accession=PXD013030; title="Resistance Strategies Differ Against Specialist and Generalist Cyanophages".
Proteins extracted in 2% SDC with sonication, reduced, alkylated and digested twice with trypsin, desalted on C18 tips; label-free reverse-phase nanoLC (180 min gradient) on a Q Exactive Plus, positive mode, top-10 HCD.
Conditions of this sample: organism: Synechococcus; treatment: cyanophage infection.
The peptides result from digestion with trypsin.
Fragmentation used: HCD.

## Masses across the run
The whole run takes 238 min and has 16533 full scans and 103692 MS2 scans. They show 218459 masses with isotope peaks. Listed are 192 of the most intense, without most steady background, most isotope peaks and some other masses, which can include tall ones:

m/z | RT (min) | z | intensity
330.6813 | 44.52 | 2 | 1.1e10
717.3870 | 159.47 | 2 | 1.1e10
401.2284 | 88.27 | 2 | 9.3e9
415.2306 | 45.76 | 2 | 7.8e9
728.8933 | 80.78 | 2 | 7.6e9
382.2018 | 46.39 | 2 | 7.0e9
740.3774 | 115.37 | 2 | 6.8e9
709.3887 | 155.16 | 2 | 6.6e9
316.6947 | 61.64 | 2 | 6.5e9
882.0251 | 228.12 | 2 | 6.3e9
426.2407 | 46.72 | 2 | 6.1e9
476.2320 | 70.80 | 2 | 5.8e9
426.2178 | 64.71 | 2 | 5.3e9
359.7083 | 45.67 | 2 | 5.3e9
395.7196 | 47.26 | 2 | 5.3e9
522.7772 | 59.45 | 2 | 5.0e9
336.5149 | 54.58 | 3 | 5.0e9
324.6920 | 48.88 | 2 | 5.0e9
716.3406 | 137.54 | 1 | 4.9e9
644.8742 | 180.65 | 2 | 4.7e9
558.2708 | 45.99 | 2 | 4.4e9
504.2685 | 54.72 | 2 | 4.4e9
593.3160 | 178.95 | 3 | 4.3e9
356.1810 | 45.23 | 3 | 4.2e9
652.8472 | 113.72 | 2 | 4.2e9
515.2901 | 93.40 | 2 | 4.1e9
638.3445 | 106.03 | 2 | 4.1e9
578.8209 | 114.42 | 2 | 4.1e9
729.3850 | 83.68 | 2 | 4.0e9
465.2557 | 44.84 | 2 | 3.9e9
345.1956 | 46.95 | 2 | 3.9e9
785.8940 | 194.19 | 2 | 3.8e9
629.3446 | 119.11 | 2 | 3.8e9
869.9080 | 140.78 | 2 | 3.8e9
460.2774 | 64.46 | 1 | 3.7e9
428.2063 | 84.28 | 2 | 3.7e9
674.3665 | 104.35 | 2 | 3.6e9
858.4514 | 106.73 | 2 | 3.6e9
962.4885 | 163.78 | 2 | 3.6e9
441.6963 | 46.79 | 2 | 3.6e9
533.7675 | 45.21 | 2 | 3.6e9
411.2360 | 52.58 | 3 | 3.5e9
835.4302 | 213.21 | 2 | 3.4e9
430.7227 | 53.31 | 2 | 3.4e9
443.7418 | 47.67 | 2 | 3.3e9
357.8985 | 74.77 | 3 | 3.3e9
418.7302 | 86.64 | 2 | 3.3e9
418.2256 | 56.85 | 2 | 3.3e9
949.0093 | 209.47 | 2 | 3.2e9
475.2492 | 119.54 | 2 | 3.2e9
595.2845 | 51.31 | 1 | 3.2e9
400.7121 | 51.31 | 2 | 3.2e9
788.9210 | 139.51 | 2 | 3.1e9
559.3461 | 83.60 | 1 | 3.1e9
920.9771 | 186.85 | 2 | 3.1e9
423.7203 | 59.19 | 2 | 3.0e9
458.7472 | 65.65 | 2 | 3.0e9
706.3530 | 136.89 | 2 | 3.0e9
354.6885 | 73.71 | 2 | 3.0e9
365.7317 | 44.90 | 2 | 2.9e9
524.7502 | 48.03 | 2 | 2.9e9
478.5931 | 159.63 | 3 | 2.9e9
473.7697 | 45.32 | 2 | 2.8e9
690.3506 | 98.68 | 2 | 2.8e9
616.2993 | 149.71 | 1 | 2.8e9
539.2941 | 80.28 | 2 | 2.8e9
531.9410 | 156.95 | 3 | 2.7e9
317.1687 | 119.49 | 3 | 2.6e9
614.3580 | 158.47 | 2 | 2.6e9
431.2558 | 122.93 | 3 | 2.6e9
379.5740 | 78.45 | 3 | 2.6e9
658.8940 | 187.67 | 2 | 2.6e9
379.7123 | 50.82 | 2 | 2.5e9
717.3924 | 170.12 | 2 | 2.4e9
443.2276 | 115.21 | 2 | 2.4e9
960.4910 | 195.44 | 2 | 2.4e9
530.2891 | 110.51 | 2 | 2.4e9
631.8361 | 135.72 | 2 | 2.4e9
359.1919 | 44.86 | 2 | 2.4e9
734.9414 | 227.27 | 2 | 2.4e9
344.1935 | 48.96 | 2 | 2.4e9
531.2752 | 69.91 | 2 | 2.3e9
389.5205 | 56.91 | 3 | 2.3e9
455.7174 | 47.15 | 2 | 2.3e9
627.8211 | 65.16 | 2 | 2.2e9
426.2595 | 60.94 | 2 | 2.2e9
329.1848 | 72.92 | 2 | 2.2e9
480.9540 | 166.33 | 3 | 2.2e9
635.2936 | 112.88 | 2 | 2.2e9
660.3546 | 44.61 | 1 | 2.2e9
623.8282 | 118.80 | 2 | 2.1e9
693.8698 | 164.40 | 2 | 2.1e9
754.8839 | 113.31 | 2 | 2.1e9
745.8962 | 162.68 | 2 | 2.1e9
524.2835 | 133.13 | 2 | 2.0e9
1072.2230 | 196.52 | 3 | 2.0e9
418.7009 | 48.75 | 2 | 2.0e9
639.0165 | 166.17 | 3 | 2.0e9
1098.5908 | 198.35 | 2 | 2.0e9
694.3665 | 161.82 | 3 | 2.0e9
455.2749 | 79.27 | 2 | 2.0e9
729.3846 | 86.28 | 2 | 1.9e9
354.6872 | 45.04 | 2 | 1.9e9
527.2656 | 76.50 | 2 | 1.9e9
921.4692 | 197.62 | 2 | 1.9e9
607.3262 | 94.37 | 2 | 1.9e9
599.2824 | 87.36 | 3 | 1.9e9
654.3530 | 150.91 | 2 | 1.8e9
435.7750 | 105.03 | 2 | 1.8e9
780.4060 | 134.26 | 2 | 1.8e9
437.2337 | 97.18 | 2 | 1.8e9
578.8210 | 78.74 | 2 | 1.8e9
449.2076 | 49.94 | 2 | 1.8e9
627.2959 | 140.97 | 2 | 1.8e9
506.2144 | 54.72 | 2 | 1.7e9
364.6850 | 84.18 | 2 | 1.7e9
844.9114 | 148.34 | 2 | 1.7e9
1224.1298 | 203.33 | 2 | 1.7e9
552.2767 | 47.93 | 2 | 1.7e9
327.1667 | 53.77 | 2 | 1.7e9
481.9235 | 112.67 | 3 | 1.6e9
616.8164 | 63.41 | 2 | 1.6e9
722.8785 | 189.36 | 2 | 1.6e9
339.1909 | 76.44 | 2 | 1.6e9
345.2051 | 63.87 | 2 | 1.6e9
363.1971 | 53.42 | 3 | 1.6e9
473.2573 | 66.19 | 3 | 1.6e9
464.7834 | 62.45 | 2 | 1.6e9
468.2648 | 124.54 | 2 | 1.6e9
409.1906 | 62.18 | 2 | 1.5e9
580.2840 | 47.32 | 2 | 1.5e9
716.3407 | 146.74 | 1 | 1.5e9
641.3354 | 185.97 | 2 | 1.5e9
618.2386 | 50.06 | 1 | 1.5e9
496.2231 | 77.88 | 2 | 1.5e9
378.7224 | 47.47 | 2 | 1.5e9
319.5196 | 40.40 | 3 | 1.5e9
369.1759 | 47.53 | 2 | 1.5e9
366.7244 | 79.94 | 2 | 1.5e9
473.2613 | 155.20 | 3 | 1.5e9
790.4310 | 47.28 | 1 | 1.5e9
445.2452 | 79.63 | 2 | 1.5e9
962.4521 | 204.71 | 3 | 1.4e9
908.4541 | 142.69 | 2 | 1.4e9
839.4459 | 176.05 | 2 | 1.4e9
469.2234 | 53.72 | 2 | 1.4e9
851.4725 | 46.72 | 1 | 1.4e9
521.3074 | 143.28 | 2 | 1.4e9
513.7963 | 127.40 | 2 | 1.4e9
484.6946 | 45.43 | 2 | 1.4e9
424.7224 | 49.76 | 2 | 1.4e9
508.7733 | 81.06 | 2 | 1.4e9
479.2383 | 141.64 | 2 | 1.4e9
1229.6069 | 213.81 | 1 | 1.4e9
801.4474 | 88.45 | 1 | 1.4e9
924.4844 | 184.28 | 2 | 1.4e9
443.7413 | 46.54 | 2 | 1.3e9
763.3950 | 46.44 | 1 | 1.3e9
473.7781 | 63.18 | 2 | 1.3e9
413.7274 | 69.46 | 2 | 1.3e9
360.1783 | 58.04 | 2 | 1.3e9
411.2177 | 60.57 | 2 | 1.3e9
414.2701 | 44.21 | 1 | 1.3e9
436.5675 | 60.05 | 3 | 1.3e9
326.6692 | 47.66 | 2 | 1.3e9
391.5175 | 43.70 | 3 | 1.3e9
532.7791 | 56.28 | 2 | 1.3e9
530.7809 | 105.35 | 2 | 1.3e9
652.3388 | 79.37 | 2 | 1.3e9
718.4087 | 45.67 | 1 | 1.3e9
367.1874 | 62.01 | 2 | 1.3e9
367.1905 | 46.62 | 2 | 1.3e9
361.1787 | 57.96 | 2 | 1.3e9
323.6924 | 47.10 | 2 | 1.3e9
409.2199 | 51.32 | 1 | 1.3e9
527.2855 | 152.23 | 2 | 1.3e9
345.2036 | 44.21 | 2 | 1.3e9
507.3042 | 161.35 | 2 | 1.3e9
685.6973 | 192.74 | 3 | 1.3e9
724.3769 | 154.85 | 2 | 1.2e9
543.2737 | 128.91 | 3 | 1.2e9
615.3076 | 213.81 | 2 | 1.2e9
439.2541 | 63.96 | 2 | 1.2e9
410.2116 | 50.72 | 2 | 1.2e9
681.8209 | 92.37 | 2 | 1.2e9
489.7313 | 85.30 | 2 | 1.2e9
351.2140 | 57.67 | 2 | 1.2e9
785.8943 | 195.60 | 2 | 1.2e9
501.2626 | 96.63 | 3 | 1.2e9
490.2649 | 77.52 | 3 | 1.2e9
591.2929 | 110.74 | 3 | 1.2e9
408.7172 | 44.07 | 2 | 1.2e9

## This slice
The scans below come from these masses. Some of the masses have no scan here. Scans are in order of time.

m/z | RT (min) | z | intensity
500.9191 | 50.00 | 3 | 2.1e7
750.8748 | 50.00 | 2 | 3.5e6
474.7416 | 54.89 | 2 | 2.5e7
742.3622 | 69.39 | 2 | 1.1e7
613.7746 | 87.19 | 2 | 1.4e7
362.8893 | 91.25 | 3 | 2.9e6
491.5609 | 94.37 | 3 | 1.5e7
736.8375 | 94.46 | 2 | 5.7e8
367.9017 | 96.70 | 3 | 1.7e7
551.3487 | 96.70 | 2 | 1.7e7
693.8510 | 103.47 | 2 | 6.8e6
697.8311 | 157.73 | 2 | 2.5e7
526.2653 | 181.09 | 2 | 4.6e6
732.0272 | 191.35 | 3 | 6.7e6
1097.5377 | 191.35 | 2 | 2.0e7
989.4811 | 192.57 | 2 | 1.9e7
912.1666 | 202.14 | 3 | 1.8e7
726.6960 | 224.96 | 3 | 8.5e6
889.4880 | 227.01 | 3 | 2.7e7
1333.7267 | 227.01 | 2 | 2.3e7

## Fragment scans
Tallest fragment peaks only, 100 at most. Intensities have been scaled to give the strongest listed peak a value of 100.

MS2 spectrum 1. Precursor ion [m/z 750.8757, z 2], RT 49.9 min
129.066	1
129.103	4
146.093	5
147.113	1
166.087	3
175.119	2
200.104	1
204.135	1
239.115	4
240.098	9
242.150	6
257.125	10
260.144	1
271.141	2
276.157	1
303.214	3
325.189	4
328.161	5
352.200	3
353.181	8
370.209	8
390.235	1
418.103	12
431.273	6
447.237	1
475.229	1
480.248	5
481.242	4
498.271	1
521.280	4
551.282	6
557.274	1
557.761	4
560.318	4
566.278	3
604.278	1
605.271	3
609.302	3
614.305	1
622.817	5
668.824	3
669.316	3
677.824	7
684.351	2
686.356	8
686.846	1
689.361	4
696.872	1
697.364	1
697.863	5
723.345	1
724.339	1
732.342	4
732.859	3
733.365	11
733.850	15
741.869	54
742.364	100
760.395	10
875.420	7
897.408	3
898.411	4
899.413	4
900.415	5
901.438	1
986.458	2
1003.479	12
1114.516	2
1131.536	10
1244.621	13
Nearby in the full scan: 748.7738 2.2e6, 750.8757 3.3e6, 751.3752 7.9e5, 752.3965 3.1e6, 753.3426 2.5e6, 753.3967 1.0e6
Candidate: QQLQQDAEEQRK
Confidence in the match: near certain
Marked peaks:
p-17^2: 742.36
p-18^2: 741.87
y10: 1244.62
y8: 1003.48
b2: 257.13
y6: 760.40
y9: 1131.54
b2-17: 240.10
b3: 370.21
b3-17: 353.18
y7: 875.42
b11^2: 677.82
y3: 431.27
QL internal: 242.15
y10^2: 622.82
y9-17^2: 557.76
b4-17: 481.24
b2-18: 239.12
y5: 689.36
y4: 560.32
y1-18: 129.10
b5-17: 609.30
b11-18^2: 668.82
b3-18: 352.20
y2: 303.21
y9^2: 566.28
b11-17^2: 669.32
y9-17: 1114.52
y8-17: 986.46
y10-17^2: 614.31
y1: 147.11
b6-18: 723.35
b4: 498.27
y9-18^2: 557.27
y11^2: 686.85

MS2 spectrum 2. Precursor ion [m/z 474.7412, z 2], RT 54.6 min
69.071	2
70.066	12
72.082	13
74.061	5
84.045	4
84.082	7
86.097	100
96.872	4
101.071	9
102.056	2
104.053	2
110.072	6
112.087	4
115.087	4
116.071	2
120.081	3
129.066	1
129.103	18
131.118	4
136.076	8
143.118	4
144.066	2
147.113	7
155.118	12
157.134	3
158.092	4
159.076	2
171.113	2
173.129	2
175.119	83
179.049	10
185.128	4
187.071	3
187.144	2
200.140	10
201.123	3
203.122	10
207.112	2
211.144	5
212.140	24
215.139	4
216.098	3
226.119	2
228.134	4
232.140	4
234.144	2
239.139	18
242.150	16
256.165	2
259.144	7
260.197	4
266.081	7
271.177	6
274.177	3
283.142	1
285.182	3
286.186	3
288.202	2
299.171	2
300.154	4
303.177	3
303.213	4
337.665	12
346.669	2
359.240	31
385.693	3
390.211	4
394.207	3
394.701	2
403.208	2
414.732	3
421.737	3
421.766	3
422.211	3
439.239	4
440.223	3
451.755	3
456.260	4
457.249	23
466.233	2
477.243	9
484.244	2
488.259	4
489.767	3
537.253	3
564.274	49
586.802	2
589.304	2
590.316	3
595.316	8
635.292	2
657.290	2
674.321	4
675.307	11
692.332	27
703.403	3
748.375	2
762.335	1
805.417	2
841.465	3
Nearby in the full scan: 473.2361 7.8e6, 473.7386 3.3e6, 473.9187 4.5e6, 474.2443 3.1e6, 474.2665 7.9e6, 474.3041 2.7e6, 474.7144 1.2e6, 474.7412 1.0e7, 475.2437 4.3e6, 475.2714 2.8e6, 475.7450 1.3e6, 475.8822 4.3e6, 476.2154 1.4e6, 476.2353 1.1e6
Candidate: (ac)-TIQSSSQR
Confidence in the match: near certain
Marked peaks:
L/I immonium: 86.10
y1: 175.12
y5: 564.27
y6: 692.33
b2-18: 239.14
IQ internal: 242.15
y6-18^2: 337.67
y6-17: 675.31
Q immonium: 101.07
y4: 477.24
T immonium: 74.06
Q-17 immonium: 84.05
y1-17: 158.09
R-17 immonium: 112.09
y3: 390.21
y6-18: 674.32
y7-18^2: 394.21
QS internal: 216.10
y2: 303.18
b1: 144.07
y7-17^2: 394.70
a1: 116.07
y7^2: 403.21
p-17^2: 466.23
y6^2: 346.67
y7: 805.42

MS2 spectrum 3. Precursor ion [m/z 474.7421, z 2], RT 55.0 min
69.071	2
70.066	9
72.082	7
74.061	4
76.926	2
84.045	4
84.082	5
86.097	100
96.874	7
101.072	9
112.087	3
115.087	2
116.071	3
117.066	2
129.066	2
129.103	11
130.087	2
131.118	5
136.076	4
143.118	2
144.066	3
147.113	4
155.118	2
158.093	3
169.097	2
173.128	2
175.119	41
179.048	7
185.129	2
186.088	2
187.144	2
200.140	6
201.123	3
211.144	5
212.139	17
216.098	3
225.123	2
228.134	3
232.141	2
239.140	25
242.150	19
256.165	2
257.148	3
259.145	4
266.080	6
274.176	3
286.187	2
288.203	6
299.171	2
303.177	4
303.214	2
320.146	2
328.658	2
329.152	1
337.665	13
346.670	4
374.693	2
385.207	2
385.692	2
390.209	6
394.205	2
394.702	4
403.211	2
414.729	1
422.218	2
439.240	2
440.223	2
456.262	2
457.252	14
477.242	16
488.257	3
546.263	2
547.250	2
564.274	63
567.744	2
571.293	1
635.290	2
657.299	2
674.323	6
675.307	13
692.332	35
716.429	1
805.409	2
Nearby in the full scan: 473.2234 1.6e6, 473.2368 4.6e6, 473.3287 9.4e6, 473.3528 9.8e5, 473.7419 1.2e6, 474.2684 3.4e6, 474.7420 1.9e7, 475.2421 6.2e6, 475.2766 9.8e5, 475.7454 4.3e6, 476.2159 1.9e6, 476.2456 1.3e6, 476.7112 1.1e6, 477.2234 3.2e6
Same precursor as scan 2 and at about the same time. The peaks in common include that scan's y2, y3, y4, y5, y6, y6^2, y7 and y7^2.
Candidate: (ac)-TIQSSSQR
Confidence in the match: near certain
Marked peaks:
L/I immonium: 86.10
y5: 564.27
y1: 175.12
y6: 692.33
b2-18: 239.14
IQ internal: 242.15
y4: 477.24
y6-18^2: 337.67
y6-17: 675.31
Q immonium: 101.07
y3: 390.21
y6-18: 674.32
T immonium: 74.06
y6^2: 346.67
Q-17 immonium: 84.05
y2: 303.18
y7-17^2: 394.70
QS internal: 216.10
b2: 257.15
y1-17: 158.09
a1: 116.07
b1: 144.07
R-17 immonium: 112.09
y7^2: 403.21
b3: 385.21
y7-18^2: 394.21
y7: 805.41
y5-18: 546.26
y5-17: 547.25

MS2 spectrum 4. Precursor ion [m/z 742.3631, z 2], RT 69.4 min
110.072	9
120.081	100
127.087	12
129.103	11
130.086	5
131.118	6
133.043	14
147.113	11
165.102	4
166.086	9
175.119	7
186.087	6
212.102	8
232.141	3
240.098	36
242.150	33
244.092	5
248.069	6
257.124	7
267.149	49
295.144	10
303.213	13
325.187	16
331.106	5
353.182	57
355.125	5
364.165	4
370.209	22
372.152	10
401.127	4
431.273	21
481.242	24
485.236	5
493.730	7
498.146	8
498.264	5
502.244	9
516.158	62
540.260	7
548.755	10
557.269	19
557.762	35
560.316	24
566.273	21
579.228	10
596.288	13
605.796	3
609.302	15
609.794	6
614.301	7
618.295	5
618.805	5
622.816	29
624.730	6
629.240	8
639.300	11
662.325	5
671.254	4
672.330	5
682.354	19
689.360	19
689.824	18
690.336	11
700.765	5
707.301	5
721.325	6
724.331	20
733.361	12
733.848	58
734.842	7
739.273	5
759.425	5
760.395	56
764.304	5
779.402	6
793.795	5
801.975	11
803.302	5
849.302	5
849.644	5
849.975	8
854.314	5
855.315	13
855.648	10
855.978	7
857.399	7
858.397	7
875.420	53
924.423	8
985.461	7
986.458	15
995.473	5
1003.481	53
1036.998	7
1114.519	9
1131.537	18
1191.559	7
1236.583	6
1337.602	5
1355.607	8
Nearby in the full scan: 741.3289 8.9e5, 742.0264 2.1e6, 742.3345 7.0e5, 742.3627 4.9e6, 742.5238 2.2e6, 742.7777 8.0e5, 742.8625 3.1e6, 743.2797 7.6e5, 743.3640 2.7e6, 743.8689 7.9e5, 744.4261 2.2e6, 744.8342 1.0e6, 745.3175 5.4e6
Relative to scan 1, the neutral mass is about 17.03 Da lighter. Recurring here: scan 1's y4, y5, y6, y7, y8, y9, y9^2 and y10^2. Shifted by that mass: scan 1's b2 to 240.10, b3 to 353.18, b4 to 481.24.
Candidate: (pyro)-QQLQQDAEEQRK
Confidence in the match: near certain
Marked peaks:
p-17^2: 733.85
b3: 353.18
y6: 760.40
y7: 875.42
y8: 1003.48
b2: 240.10
y9-17^2: 557.76
QL internal: 242.15
y10^2: 622.82
b4: 481.24
y4: 560.32
QLQ internal: 370.21
y9^2: 566.27
y3: 431.27
b6: 724.33
y5: 689.36
y9-18^2: 557.27
y9: 1131.54
a3: 325.19
b5: 609.30
y8-17: 986.46
y2: 303.21
p-18^2: 733.36
y1-18: 129.10
y1: 147.11
QQD internal: 372.15
y8^2: 502.24
y9-17: 1114.52
a2: 212.10
y8-17^2: 493.73
QQ internal: 257.12
y8-18: 985.46
y7-17: 858.40
y10-17^2: 614.30
y1-17: 130.09
b6-17: 707.30
y5-17: 672.33
b11: 1337.60
LQQD internal: 485.24
QLQQ internal: 498.26
QD internal: 244.09

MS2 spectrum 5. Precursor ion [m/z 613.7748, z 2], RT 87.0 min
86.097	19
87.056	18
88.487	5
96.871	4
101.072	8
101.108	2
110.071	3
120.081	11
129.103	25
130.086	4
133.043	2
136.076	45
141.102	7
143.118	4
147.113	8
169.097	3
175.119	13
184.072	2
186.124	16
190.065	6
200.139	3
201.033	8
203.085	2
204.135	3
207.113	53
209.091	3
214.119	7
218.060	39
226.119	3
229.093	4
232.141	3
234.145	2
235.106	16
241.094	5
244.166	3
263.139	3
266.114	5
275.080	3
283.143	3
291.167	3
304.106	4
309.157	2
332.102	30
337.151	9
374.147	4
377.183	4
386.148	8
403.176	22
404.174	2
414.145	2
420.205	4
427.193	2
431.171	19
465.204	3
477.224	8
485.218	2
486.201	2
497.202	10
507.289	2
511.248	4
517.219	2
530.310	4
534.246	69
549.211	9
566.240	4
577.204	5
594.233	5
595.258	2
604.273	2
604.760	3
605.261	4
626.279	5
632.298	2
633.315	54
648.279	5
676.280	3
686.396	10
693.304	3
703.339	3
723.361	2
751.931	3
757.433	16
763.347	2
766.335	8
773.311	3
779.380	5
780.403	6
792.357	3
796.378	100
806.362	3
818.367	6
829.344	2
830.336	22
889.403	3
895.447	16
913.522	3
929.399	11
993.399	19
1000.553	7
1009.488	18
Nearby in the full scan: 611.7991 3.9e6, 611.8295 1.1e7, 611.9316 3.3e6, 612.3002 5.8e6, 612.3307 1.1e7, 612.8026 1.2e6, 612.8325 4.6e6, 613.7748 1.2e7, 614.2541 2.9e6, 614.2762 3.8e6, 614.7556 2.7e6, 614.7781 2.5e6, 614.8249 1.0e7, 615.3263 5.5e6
Candidate: GC(cam)NVYVGGGMGR
Confidence in the match: near certain
Marked peaks:
y8: 796.38
y6: 534.25
y7: 633.32
Y immonium: 136.08
b2: 218.06
b3: 332.10
y4-17: 403.18
b4: 431.17
N immonium: 87.06
y10: 1009.49
y9: 895.45
NV-28 internal: 186.12
y1: 175.12
y5: 477.22
NV internal: 214.12
a2: 190.07
b5-17: 577.20
b5: 594.23
p-17^2: 605.26
a5: 566.24
C(cam)NV internal: 374.15
NVY internal: 377.18
a3: 304.11
y4: 420.21
y2: 232.14
b6: 693.30
C(cam)N internal: 275.08
VY internal: 263.14
b6-17: 676.28
y6-17: 517.22
C(cam) immonium: 133.04
b4-17: 414.15

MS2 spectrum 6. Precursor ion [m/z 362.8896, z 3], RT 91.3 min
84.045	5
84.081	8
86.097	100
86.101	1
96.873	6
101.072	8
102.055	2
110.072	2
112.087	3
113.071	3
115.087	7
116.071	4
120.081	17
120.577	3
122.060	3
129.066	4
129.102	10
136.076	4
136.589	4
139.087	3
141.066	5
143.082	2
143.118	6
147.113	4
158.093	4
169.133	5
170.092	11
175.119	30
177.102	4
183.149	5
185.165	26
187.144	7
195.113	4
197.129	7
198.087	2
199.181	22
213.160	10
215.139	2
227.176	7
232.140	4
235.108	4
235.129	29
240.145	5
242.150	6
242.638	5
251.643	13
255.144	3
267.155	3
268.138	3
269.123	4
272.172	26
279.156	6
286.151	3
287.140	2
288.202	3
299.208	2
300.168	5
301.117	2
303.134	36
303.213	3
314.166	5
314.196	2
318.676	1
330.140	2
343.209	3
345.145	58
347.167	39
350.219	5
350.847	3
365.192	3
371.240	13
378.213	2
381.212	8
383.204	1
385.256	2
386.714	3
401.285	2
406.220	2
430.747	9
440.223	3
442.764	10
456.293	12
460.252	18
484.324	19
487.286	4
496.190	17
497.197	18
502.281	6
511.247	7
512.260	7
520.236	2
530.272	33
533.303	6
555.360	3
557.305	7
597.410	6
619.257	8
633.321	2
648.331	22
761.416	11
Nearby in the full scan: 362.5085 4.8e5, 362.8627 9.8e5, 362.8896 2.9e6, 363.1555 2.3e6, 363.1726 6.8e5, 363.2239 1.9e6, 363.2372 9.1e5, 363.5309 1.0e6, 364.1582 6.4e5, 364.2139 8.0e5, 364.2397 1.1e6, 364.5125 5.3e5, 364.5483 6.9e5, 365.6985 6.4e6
Candidate: LLVIDTERK
Confidence in the match: near certain
Marked peaks:
L/I immonium: 86.10
y5: 648.33
a2: 199.18
y6: 761.42
y1-18: 129.10
y7^2: 430.75
y6^2: 381.21
K-17 immonium: 84.08
b2: 227.18
y4: 533.30
E-18 immonium: 84.05
y8^2: 487.29
y1: 147.11
R-17 immonium: 112.09
y4^2: 267.16
y2: 303.21
E immonium: 102.06

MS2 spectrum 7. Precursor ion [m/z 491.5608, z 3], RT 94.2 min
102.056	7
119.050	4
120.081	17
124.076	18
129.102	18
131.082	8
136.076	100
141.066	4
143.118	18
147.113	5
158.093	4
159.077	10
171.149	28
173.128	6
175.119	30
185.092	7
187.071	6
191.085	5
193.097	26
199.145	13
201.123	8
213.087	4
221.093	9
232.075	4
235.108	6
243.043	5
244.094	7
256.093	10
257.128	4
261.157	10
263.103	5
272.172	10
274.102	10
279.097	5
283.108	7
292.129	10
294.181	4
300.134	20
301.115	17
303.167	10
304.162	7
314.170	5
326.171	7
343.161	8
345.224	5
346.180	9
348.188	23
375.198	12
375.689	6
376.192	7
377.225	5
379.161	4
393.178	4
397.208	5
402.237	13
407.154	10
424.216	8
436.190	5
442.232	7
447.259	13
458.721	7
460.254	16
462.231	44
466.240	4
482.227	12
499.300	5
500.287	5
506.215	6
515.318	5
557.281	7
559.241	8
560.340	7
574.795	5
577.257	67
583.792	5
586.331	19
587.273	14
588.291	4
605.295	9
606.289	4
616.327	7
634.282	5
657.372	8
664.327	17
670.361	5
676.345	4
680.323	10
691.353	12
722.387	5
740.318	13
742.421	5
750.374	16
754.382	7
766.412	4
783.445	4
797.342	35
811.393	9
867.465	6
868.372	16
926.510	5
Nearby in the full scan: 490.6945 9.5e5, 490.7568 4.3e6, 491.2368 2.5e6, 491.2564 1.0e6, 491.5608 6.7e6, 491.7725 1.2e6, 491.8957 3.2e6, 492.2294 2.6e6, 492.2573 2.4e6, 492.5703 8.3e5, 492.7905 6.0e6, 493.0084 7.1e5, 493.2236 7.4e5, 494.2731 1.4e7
Candidate: VVDAGYAGYDSAER
Confidence in the match: near certain
Marked peaks:
Y immonium: 136.08
y5: 577.26
y4: 462.23
y7: 797.34
y1: 175.12
a2: 171.15
y8: 868.37
y6: 740.32
b2: 199.15
y3: 375.20
DSA-18 internal: 256.09
DSA internal: 274.10
AGY internal: 292.13
DAGY internal: 407.15
b6: 605.30
VDAG internal: 343.16
b5-18: 424.22
y5-18: 559.24
DAG internal: 244.09
b5: 442.23
y2: 304.16
E immonium: 102.06
b3: 314.17
y1-17: 158.09

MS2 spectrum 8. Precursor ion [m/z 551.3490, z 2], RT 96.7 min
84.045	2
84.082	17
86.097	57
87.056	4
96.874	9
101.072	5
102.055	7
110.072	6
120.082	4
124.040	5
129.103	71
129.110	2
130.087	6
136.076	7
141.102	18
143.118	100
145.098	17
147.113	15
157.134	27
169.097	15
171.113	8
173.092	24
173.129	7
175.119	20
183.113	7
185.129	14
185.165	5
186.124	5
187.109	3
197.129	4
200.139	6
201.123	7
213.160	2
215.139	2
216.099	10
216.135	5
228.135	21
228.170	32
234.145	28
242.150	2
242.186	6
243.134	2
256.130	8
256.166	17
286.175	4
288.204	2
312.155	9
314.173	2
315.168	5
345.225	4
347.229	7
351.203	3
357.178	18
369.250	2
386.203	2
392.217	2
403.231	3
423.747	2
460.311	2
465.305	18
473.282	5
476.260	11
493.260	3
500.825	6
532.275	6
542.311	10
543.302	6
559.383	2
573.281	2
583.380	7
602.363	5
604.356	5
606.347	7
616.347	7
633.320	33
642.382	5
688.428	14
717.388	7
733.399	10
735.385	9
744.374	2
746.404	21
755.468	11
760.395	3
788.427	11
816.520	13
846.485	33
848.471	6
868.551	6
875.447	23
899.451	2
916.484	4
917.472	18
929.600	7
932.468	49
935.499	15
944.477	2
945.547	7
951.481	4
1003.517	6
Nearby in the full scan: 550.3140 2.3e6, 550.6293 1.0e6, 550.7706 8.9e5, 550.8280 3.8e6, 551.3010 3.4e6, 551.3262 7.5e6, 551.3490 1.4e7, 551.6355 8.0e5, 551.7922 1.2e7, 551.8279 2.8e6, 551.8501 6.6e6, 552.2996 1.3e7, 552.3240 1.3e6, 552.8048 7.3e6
Candidate: TALKEVLISK
Confidence in the match: near certain
Marked peaks:
y1-18: 129.10
L/I immonium: 86.10
y2: 234.15
b2: 173.09
y8^2: 465.31
K-17 immonium: 84.08
a2: 145.10
y1: 147.11
y6: 688.43
y7: 816.52
b7: 755.47
E immonium: 102.06
y8: 929.60
y3: 347.23
y1-17: 130.09
y9^2: 500.83
b8: 868.55
y2-18: 216.14
b6: 642.38
b3: 286.18
E-18 immonium: 84.05
y5: 559.38
y4: 460.31

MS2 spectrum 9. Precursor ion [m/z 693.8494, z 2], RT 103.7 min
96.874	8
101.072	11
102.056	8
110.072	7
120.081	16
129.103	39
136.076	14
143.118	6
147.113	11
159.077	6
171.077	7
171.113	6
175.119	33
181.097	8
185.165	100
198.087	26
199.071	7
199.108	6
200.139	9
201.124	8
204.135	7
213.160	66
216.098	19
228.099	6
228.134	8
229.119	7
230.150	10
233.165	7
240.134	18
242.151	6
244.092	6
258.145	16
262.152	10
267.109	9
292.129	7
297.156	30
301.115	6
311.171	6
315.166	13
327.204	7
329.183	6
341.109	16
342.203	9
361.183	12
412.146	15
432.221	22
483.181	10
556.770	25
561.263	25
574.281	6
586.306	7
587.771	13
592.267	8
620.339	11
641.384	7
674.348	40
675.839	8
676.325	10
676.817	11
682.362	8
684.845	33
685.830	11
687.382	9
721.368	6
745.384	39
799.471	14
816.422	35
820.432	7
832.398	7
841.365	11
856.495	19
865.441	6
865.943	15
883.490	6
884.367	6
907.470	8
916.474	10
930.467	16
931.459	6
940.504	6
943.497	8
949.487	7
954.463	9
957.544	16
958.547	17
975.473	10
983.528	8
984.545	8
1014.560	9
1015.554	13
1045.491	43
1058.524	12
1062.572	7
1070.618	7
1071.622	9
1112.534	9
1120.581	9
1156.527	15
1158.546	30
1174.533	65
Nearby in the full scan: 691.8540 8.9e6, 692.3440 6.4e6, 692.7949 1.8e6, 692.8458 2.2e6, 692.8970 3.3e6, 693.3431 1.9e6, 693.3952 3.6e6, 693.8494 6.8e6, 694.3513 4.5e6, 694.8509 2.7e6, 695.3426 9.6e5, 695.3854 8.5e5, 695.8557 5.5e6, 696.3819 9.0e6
Candidate: LVEN(deam)NAALEAADR
Confidence in the match: very likely
Marked peaks:
a2: 185.17
b2: 213.16
y11: 1174.53
y10: 1045.49
y6: 674.35
y7: 745.38
y8: 816.42
y1: 175.12
p-18^2: 684.85
y5: 561.26
y4: 432.22
y9: 930.47
y11-18: 1156.53
y11^2: 587.77
y3: 361.18
b3: 342.20
E immonium: 102.06
N(deam)NA internal: 301.12

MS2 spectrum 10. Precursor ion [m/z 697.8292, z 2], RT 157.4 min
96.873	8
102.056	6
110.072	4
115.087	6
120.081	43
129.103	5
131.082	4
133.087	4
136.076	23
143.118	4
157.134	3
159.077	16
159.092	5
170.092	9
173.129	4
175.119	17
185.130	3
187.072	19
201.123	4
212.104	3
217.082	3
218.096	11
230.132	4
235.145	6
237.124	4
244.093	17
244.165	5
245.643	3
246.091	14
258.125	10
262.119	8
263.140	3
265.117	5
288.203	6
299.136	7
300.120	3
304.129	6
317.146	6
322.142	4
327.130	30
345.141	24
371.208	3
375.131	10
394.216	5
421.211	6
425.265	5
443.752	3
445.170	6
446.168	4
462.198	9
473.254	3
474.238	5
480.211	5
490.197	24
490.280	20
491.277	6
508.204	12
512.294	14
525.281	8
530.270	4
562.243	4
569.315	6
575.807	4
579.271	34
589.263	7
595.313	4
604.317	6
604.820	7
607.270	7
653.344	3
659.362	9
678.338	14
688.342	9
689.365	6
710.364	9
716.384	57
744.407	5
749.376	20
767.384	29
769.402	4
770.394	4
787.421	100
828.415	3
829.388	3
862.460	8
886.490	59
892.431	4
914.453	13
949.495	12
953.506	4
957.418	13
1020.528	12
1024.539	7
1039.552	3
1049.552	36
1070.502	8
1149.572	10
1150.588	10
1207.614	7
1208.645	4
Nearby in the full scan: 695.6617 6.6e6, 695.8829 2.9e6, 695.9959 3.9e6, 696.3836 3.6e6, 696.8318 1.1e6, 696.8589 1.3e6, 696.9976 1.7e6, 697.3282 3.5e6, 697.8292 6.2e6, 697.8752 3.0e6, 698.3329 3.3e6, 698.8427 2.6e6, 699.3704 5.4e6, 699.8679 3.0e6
Candidate: NMEASLAVPC(cam)FR
Confidence in the match: very likely
Marked peaks:
F immonium: 120.08
y4: 579.27
y6: 749.38
y1: 175.12
y5: 678.34
b2: 246.09
y8: 949.50
y9: 1020.53
a2: 218.10
b3: 375.13
y10: 1149.57
y7: 862.46
E immonium: 102.06
b4: 446.17
y4-17: 562.24

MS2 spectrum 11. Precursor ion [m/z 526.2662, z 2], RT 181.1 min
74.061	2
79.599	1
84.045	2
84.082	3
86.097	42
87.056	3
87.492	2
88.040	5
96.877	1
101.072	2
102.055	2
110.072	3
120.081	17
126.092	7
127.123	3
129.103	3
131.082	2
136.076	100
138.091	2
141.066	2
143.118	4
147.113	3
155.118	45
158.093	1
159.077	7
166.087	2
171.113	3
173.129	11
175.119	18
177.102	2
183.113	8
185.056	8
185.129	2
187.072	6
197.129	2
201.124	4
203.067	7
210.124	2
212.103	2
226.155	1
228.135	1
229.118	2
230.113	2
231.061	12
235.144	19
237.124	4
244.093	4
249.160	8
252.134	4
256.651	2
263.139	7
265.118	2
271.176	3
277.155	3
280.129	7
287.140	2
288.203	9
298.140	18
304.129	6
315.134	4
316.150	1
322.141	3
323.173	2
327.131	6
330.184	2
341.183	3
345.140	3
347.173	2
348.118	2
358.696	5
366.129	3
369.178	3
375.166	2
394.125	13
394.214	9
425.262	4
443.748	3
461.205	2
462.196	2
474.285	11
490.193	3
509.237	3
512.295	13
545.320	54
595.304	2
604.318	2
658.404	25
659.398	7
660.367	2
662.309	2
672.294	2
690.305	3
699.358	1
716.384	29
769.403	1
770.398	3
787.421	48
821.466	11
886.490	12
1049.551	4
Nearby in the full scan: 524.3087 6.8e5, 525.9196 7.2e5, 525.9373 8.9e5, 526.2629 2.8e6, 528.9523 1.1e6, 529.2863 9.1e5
Candidate: DDYIAWLR
Confidence in the match: near certain
Marked peaks:
Y immonium: 136.08
y4: 545.32
L/I immonium: 86.10
y5: 658.40
y1: 175.12
b3: 394.13
b2: 231.06
y6: 821.47
y3: 474.29
y2: 288.20
YI-28 internal: 249.16
a2: 203.07
a1: 88.04
y2-17: 271.18
a3: 366.13
YI internal: 277.16
IA internal: 185.13
y1-17: 158.09

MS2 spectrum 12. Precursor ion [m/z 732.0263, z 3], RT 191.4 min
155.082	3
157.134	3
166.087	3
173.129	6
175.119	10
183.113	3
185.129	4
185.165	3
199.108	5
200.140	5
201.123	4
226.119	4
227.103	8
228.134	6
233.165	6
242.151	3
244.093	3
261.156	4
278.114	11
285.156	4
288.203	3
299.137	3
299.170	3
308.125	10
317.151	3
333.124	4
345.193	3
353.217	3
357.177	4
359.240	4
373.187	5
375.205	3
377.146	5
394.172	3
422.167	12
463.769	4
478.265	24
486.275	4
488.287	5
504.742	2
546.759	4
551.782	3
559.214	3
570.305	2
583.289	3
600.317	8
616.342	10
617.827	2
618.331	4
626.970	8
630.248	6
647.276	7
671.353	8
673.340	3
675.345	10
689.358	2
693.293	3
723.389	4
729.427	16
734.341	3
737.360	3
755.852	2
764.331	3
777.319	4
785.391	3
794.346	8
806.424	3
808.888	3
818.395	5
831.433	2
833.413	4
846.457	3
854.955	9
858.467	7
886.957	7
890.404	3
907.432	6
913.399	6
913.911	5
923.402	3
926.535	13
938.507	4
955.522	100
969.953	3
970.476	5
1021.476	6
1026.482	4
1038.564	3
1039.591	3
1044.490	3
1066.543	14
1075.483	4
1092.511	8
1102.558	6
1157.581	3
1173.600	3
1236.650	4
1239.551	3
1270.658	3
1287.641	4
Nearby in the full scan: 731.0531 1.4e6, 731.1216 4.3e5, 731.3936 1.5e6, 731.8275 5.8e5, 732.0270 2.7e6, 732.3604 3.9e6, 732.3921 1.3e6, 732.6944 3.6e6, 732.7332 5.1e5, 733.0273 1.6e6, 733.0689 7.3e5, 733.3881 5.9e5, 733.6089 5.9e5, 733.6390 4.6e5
Candidate: SGYNPGAFINAM(ox)PELQEALR
Confidence in the match: near certain
Marked peaks:
y8: 955.52
y8^2: 478.27
y6: 729.43
b4: 422.17
YN internal: 278.11
y5: 616.34
y1: 175.12
b3: 308.13
y16-64^2: 854.96
PGAFIN internal: 600.32
b11: 1092.51
b8: 794.35
PE internal: 227.10
y16^2: 886.96
b7: 647.28
y7: 858.47
b9: 907.43
IN internal: 228.13
b10: 1021.48
b7-17: 630.25
y9: 1102.56
y4: 488.29
IN-28 internal: 200.14
PE-28 internal: 199.11
PGAF internal: 373.19
NAM(ox) internal: 333.12
AL internal: 185.13
b8-17: 777.32
PGA internal: 226.12
PGAFI internal: 486.28
y3: 359.24
y11: 1287.64
b11-17: 1075.48
y10: 1173.60
y9^2: 551.78
INA internal: 299.17
b6-17: 559.21
FIN internal: 375.21
y9-64: 1038.56
AL-28 internal: 157.13
b9-17: 890.40
PG internal: 155.08
y2: 288.20
a4: 394.17
b12: 1239.55
LQ internal: 242.15

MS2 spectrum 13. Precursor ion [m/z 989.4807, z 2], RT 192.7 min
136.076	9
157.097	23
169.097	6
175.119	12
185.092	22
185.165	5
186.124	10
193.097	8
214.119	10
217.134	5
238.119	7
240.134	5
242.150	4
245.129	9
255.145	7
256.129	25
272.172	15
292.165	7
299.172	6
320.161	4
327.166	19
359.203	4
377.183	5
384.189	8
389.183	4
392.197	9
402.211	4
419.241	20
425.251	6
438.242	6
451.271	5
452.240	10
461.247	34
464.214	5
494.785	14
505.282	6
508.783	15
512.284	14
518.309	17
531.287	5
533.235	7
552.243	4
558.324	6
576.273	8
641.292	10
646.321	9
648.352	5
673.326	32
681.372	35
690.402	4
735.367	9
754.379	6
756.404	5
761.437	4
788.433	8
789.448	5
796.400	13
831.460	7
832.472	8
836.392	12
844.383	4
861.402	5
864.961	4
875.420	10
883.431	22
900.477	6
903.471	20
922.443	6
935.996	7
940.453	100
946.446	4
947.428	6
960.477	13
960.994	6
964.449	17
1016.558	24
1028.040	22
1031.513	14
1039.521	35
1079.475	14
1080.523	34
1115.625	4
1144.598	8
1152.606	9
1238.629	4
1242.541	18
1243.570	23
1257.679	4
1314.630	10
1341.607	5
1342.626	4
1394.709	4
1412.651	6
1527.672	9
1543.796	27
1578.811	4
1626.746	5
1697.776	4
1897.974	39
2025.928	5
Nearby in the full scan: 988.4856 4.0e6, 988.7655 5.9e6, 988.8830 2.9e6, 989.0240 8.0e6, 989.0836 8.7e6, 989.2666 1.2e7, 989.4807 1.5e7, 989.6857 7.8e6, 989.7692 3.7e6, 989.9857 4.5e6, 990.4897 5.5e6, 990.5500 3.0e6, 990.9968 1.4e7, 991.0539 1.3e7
Candidate: (cam)-VGYSSLAYPFAYGC(cam)IPR
Confidence in the match: very likely
Marked peaks:
y9: 1080.52
b1: 157.10
y2: 272.17
y1: 175.12
a2: 186.12
b2: 214.12
y11: 1314.63
b6-18: 646.32
b7: 735.37
Y immonium: 136.08
y2-17: 255.15
b5-18: 533.24
b3: 377.18
b4: 464.21

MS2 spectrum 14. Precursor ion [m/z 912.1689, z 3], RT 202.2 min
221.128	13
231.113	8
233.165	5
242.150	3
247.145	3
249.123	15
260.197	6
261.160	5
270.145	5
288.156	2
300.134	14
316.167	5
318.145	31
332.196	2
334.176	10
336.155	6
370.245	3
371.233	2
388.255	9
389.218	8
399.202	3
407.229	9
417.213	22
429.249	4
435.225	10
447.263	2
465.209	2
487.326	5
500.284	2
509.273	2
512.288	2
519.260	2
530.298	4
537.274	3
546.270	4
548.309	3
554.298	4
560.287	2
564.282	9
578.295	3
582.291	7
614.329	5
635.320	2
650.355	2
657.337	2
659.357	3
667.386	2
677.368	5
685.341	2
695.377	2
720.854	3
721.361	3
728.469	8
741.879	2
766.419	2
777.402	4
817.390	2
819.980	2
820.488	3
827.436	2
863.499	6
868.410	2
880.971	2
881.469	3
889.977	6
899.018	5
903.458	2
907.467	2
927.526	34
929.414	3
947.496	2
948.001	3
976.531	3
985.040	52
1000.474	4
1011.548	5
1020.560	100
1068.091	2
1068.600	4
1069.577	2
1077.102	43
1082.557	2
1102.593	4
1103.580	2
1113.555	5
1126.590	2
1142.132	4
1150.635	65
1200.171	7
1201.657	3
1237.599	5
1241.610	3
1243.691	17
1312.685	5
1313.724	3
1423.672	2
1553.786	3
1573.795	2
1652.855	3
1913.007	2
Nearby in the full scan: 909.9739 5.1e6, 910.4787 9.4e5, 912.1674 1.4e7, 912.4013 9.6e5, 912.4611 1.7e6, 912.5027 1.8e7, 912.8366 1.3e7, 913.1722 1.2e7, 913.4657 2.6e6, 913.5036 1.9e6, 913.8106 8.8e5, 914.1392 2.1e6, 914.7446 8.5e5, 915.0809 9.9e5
Candidate: FTSVFIAN(deam)GASGLRPITSADQLVQLK
Confidence in the match: near certain
Marked peaks:
y20^2: 1020.56
y22^2: 1150.64
y19^2: 985.04
y21^2: 1077.10
y18^2: 927.53
b3-18: 318.15
b4-18: 417.21
y24^2: 1243.69
b2: 249.12
a2: 221.13
b4: 435.23
SVF internal: 334.18
b5-18: 564.28
a4: 407.23
y3: 388.26
b2-18: 231.11
y6: 728.47
y23^2: 1200.17
b5: 582.29
y2: 260.20
y16^2: 863.50
b3: 336.16
y4: 487.33
FI internal: 261.16
y20-18^2: 1011.55
b6-18: 677.37
FI-28 internal: 233.17
SVF-18 internal: 316.17
TSV-18 internal: 270.15
y17^2: 899.02
a5: 554.30
y22-17^2: 1142.13
y21-18^2+i: 1068.60
QL internal: 242.15
y3-18: 370.25
y19-17^2: 976.53
y15^2+i: 820.49
VF internal: 247.15
y3-17: 371.23
b6: 695.38
y15^2: 819.98
a6: 667.39
SVFI internal: 447.26
b7: 766.42
y21-18^2: 1068.09
TSV internal: 288.16
FIA internal: 332.20

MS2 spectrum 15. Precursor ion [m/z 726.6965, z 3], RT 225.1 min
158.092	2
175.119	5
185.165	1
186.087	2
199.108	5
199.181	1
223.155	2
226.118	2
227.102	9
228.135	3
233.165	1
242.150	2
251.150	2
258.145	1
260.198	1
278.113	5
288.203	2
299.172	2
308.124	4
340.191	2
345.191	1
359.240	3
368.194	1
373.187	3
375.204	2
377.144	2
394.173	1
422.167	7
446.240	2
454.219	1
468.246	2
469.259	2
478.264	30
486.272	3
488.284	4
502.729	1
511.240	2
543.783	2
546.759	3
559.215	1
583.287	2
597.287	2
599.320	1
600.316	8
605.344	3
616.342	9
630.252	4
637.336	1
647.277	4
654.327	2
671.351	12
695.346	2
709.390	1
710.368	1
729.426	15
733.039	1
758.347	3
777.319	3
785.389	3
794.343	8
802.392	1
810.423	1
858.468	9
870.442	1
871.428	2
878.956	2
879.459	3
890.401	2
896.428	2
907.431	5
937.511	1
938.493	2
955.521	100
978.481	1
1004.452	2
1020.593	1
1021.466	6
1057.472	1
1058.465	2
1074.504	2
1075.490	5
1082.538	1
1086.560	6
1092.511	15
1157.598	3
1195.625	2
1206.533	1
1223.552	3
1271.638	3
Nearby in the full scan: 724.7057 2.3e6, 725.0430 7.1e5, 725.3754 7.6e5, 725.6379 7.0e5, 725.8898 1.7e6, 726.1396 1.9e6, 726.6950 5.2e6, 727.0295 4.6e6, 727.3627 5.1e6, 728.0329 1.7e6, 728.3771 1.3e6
Against scan 12, the neutral mass is about 15.99 Da lighter. Recurring here: scan 12's y2, y3, y4, y5, y6, y7, y8 and y8^2. Shifted by that mass, divided by the ion's charge: that scan's b12 to 1223.55, y9 to 1086.56, y9^2 to 543.78, y10 to 1157.60, y11 to 1271.64.
Candidate: SGYNPGAFINAMPELQEALR
Confidence in the match: near certain
Marked peaks:
y8: 955.52
y8^2: 478.26
b11: 1092.51
y6: 729.43
y7: 858.47
PE internal: 227.10
y5: 616.34
PGAFIN internal: 600.32
b8: 794.34
b4: 422.17
b10: 1021.47
y9: 1086.56
b11-17: 1075.49
PE-28 internal: 199.11
y1: 175.12
b9: 907.43
YN internal: 278.11
b7: 647.28
y4: 488.28
b3: 308.12
b7-17: 630.25
b8-17: 777.32
y3: 359.24
PGAFI internal: 486.27
IN internal: 228.14
PGAF internal: 373.19
y11: 1271.64
y16^2+i: 879.46
y10: 1157.60
b12: 1223.55
b9-17: 890.40
b10-17: 1004.45
FIN internal: 375.20
y8-17: 938.49
NA internal: 186.09
AFIN internal: 446.24
y8-18^2: 469.26
PELQE internal: 597.29
PELQ internal: 468.25
PGA internal: 226.12
b11-18: 1074.50
y9^2: 543.78
INA internal: 299.17
y1-17: 158.09
LQ internal: 242.15
y16^2: 878.96
y2: 288.20
a4: 394.17
b12-17: 1206.53
b6-17: 559.22
y5-17: 599.32
y8-18: 937.51
y16-17^2: 870.44

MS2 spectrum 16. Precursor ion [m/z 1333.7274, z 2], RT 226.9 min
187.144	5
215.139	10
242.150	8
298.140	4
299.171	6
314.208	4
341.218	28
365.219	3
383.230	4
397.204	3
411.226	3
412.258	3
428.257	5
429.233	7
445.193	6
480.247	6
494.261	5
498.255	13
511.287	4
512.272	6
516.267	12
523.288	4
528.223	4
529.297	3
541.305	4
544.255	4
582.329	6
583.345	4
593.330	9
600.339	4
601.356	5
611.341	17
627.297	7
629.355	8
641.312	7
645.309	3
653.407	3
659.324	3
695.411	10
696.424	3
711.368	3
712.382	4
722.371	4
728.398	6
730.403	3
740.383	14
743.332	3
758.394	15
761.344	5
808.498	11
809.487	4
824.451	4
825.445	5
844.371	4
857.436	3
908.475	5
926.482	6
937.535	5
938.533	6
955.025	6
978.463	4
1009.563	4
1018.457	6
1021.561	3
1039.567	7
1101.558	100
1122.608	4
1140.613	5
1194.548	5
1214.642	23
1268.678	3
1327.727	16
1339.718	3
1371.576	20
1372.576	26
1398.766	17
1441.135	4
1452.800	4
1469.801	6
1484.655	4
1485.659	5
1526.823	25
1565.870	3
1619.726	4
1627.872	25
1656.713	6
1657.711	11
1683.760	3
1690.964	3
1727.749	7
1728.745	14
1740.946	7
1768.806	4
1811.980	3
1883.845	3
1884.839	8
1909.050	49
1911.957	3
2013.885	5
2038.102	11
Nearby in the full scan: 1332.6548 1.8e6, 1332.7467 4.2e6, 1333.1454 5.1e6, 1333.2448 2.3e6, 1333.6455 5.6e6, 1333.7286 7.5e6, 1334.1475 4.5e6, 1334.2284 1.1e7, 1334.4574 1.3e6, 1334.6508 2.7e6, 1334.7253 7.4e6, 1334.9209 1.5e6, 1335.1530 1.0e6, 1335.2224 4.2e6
Candidate: TIVDSIEPALTGAALIPFEQATSPPK
Confidence in the match: near certain
Marked peaks:
y10: 1101.56
y19: 1909.05
y3: 341.22
y16: 1627.87
y15: 1526.82
y11: 1214.64
y13: 1398.77
b6-18: 611.34
y12: 1327.73
b7: 758.39
b7-18: 740.38
b5-18: 498.26
b5: 516.27
y20: 2038.10
b2: 215.14
b6: 629.36
b4: 429.23
y17: 1740.95
b10: 1039.57
y14: 1469.80
y5-17: 512.27
y6-18: 582.33
DSIE internal: 445.19
b9: 926.48
y7: 728.40
y19^2: 955.03
a2: 187.14
y4: 428.26
b11: 1140.61
a6: 601.36
b9-18: 908.48
y5-18: 511.29
PALT internal: 383.23
b11-18: 1122.61
EPA internal: 298.14
y6: 600.34
b15: 1452.80
b3: 314.21
y5: 529.30
b14: 1339.72
y7-17: 711.37
b10-18: 1021.56
y8: 857.44
b13: 1268.68
b16: 1565.87
y18: 1811.98
a7: 730.40
b4-18: 411.23

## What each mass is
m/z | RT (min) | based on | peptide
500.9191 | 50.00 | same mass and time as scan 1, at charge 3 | QQLQQDAEEQRK
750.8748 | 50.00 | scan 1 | QQLQQDAEEQRK
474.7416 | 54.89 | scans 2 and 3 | (ac)-TIQSSSQR
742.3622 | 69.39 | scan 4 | (pyro)-QQLQQDAEEQRK
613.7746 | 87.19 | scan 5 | GC(cam)NVYVGGGMGR
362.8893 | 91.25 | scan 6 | LLVIDTERK
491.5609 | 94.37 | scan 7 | VVDAGYAGYDSAER
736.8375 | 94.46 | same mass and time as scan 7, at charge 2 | VVDAGYAGYDSAER
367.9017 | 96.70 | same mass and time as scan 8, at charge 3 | TALKEVLISK
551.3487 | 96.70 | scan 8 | TALKEVLISK
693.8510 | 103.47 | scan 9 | LVEN(deam)NAALEAADR
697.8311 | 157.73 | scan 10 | NMEASLAVPC(cam)FR
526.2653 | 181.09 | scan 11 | DDYIAWLR
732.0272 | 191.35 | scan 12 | SGYNPGAFINAM(ox)PELQEALR
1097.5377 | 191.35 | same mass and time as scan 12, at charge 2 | SGYNPGAFINAM(ox)PELQEALR
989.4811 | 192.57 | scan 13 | (cam)-VGYSSLAYPFAYGC(cam)IPR
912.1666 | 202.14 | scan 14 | FTSVFIAN(deam)GASGLRPITSADQLVQLK
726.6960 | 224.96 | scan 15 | SGYNPGAFINAMPELQEALR
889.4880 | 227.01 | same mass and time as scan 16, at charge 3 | TIVDSIEPALTGAALIPFEQATSPPK
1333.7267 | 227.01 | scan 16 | TIVDSIEPALTGAALIPFEQATSPPK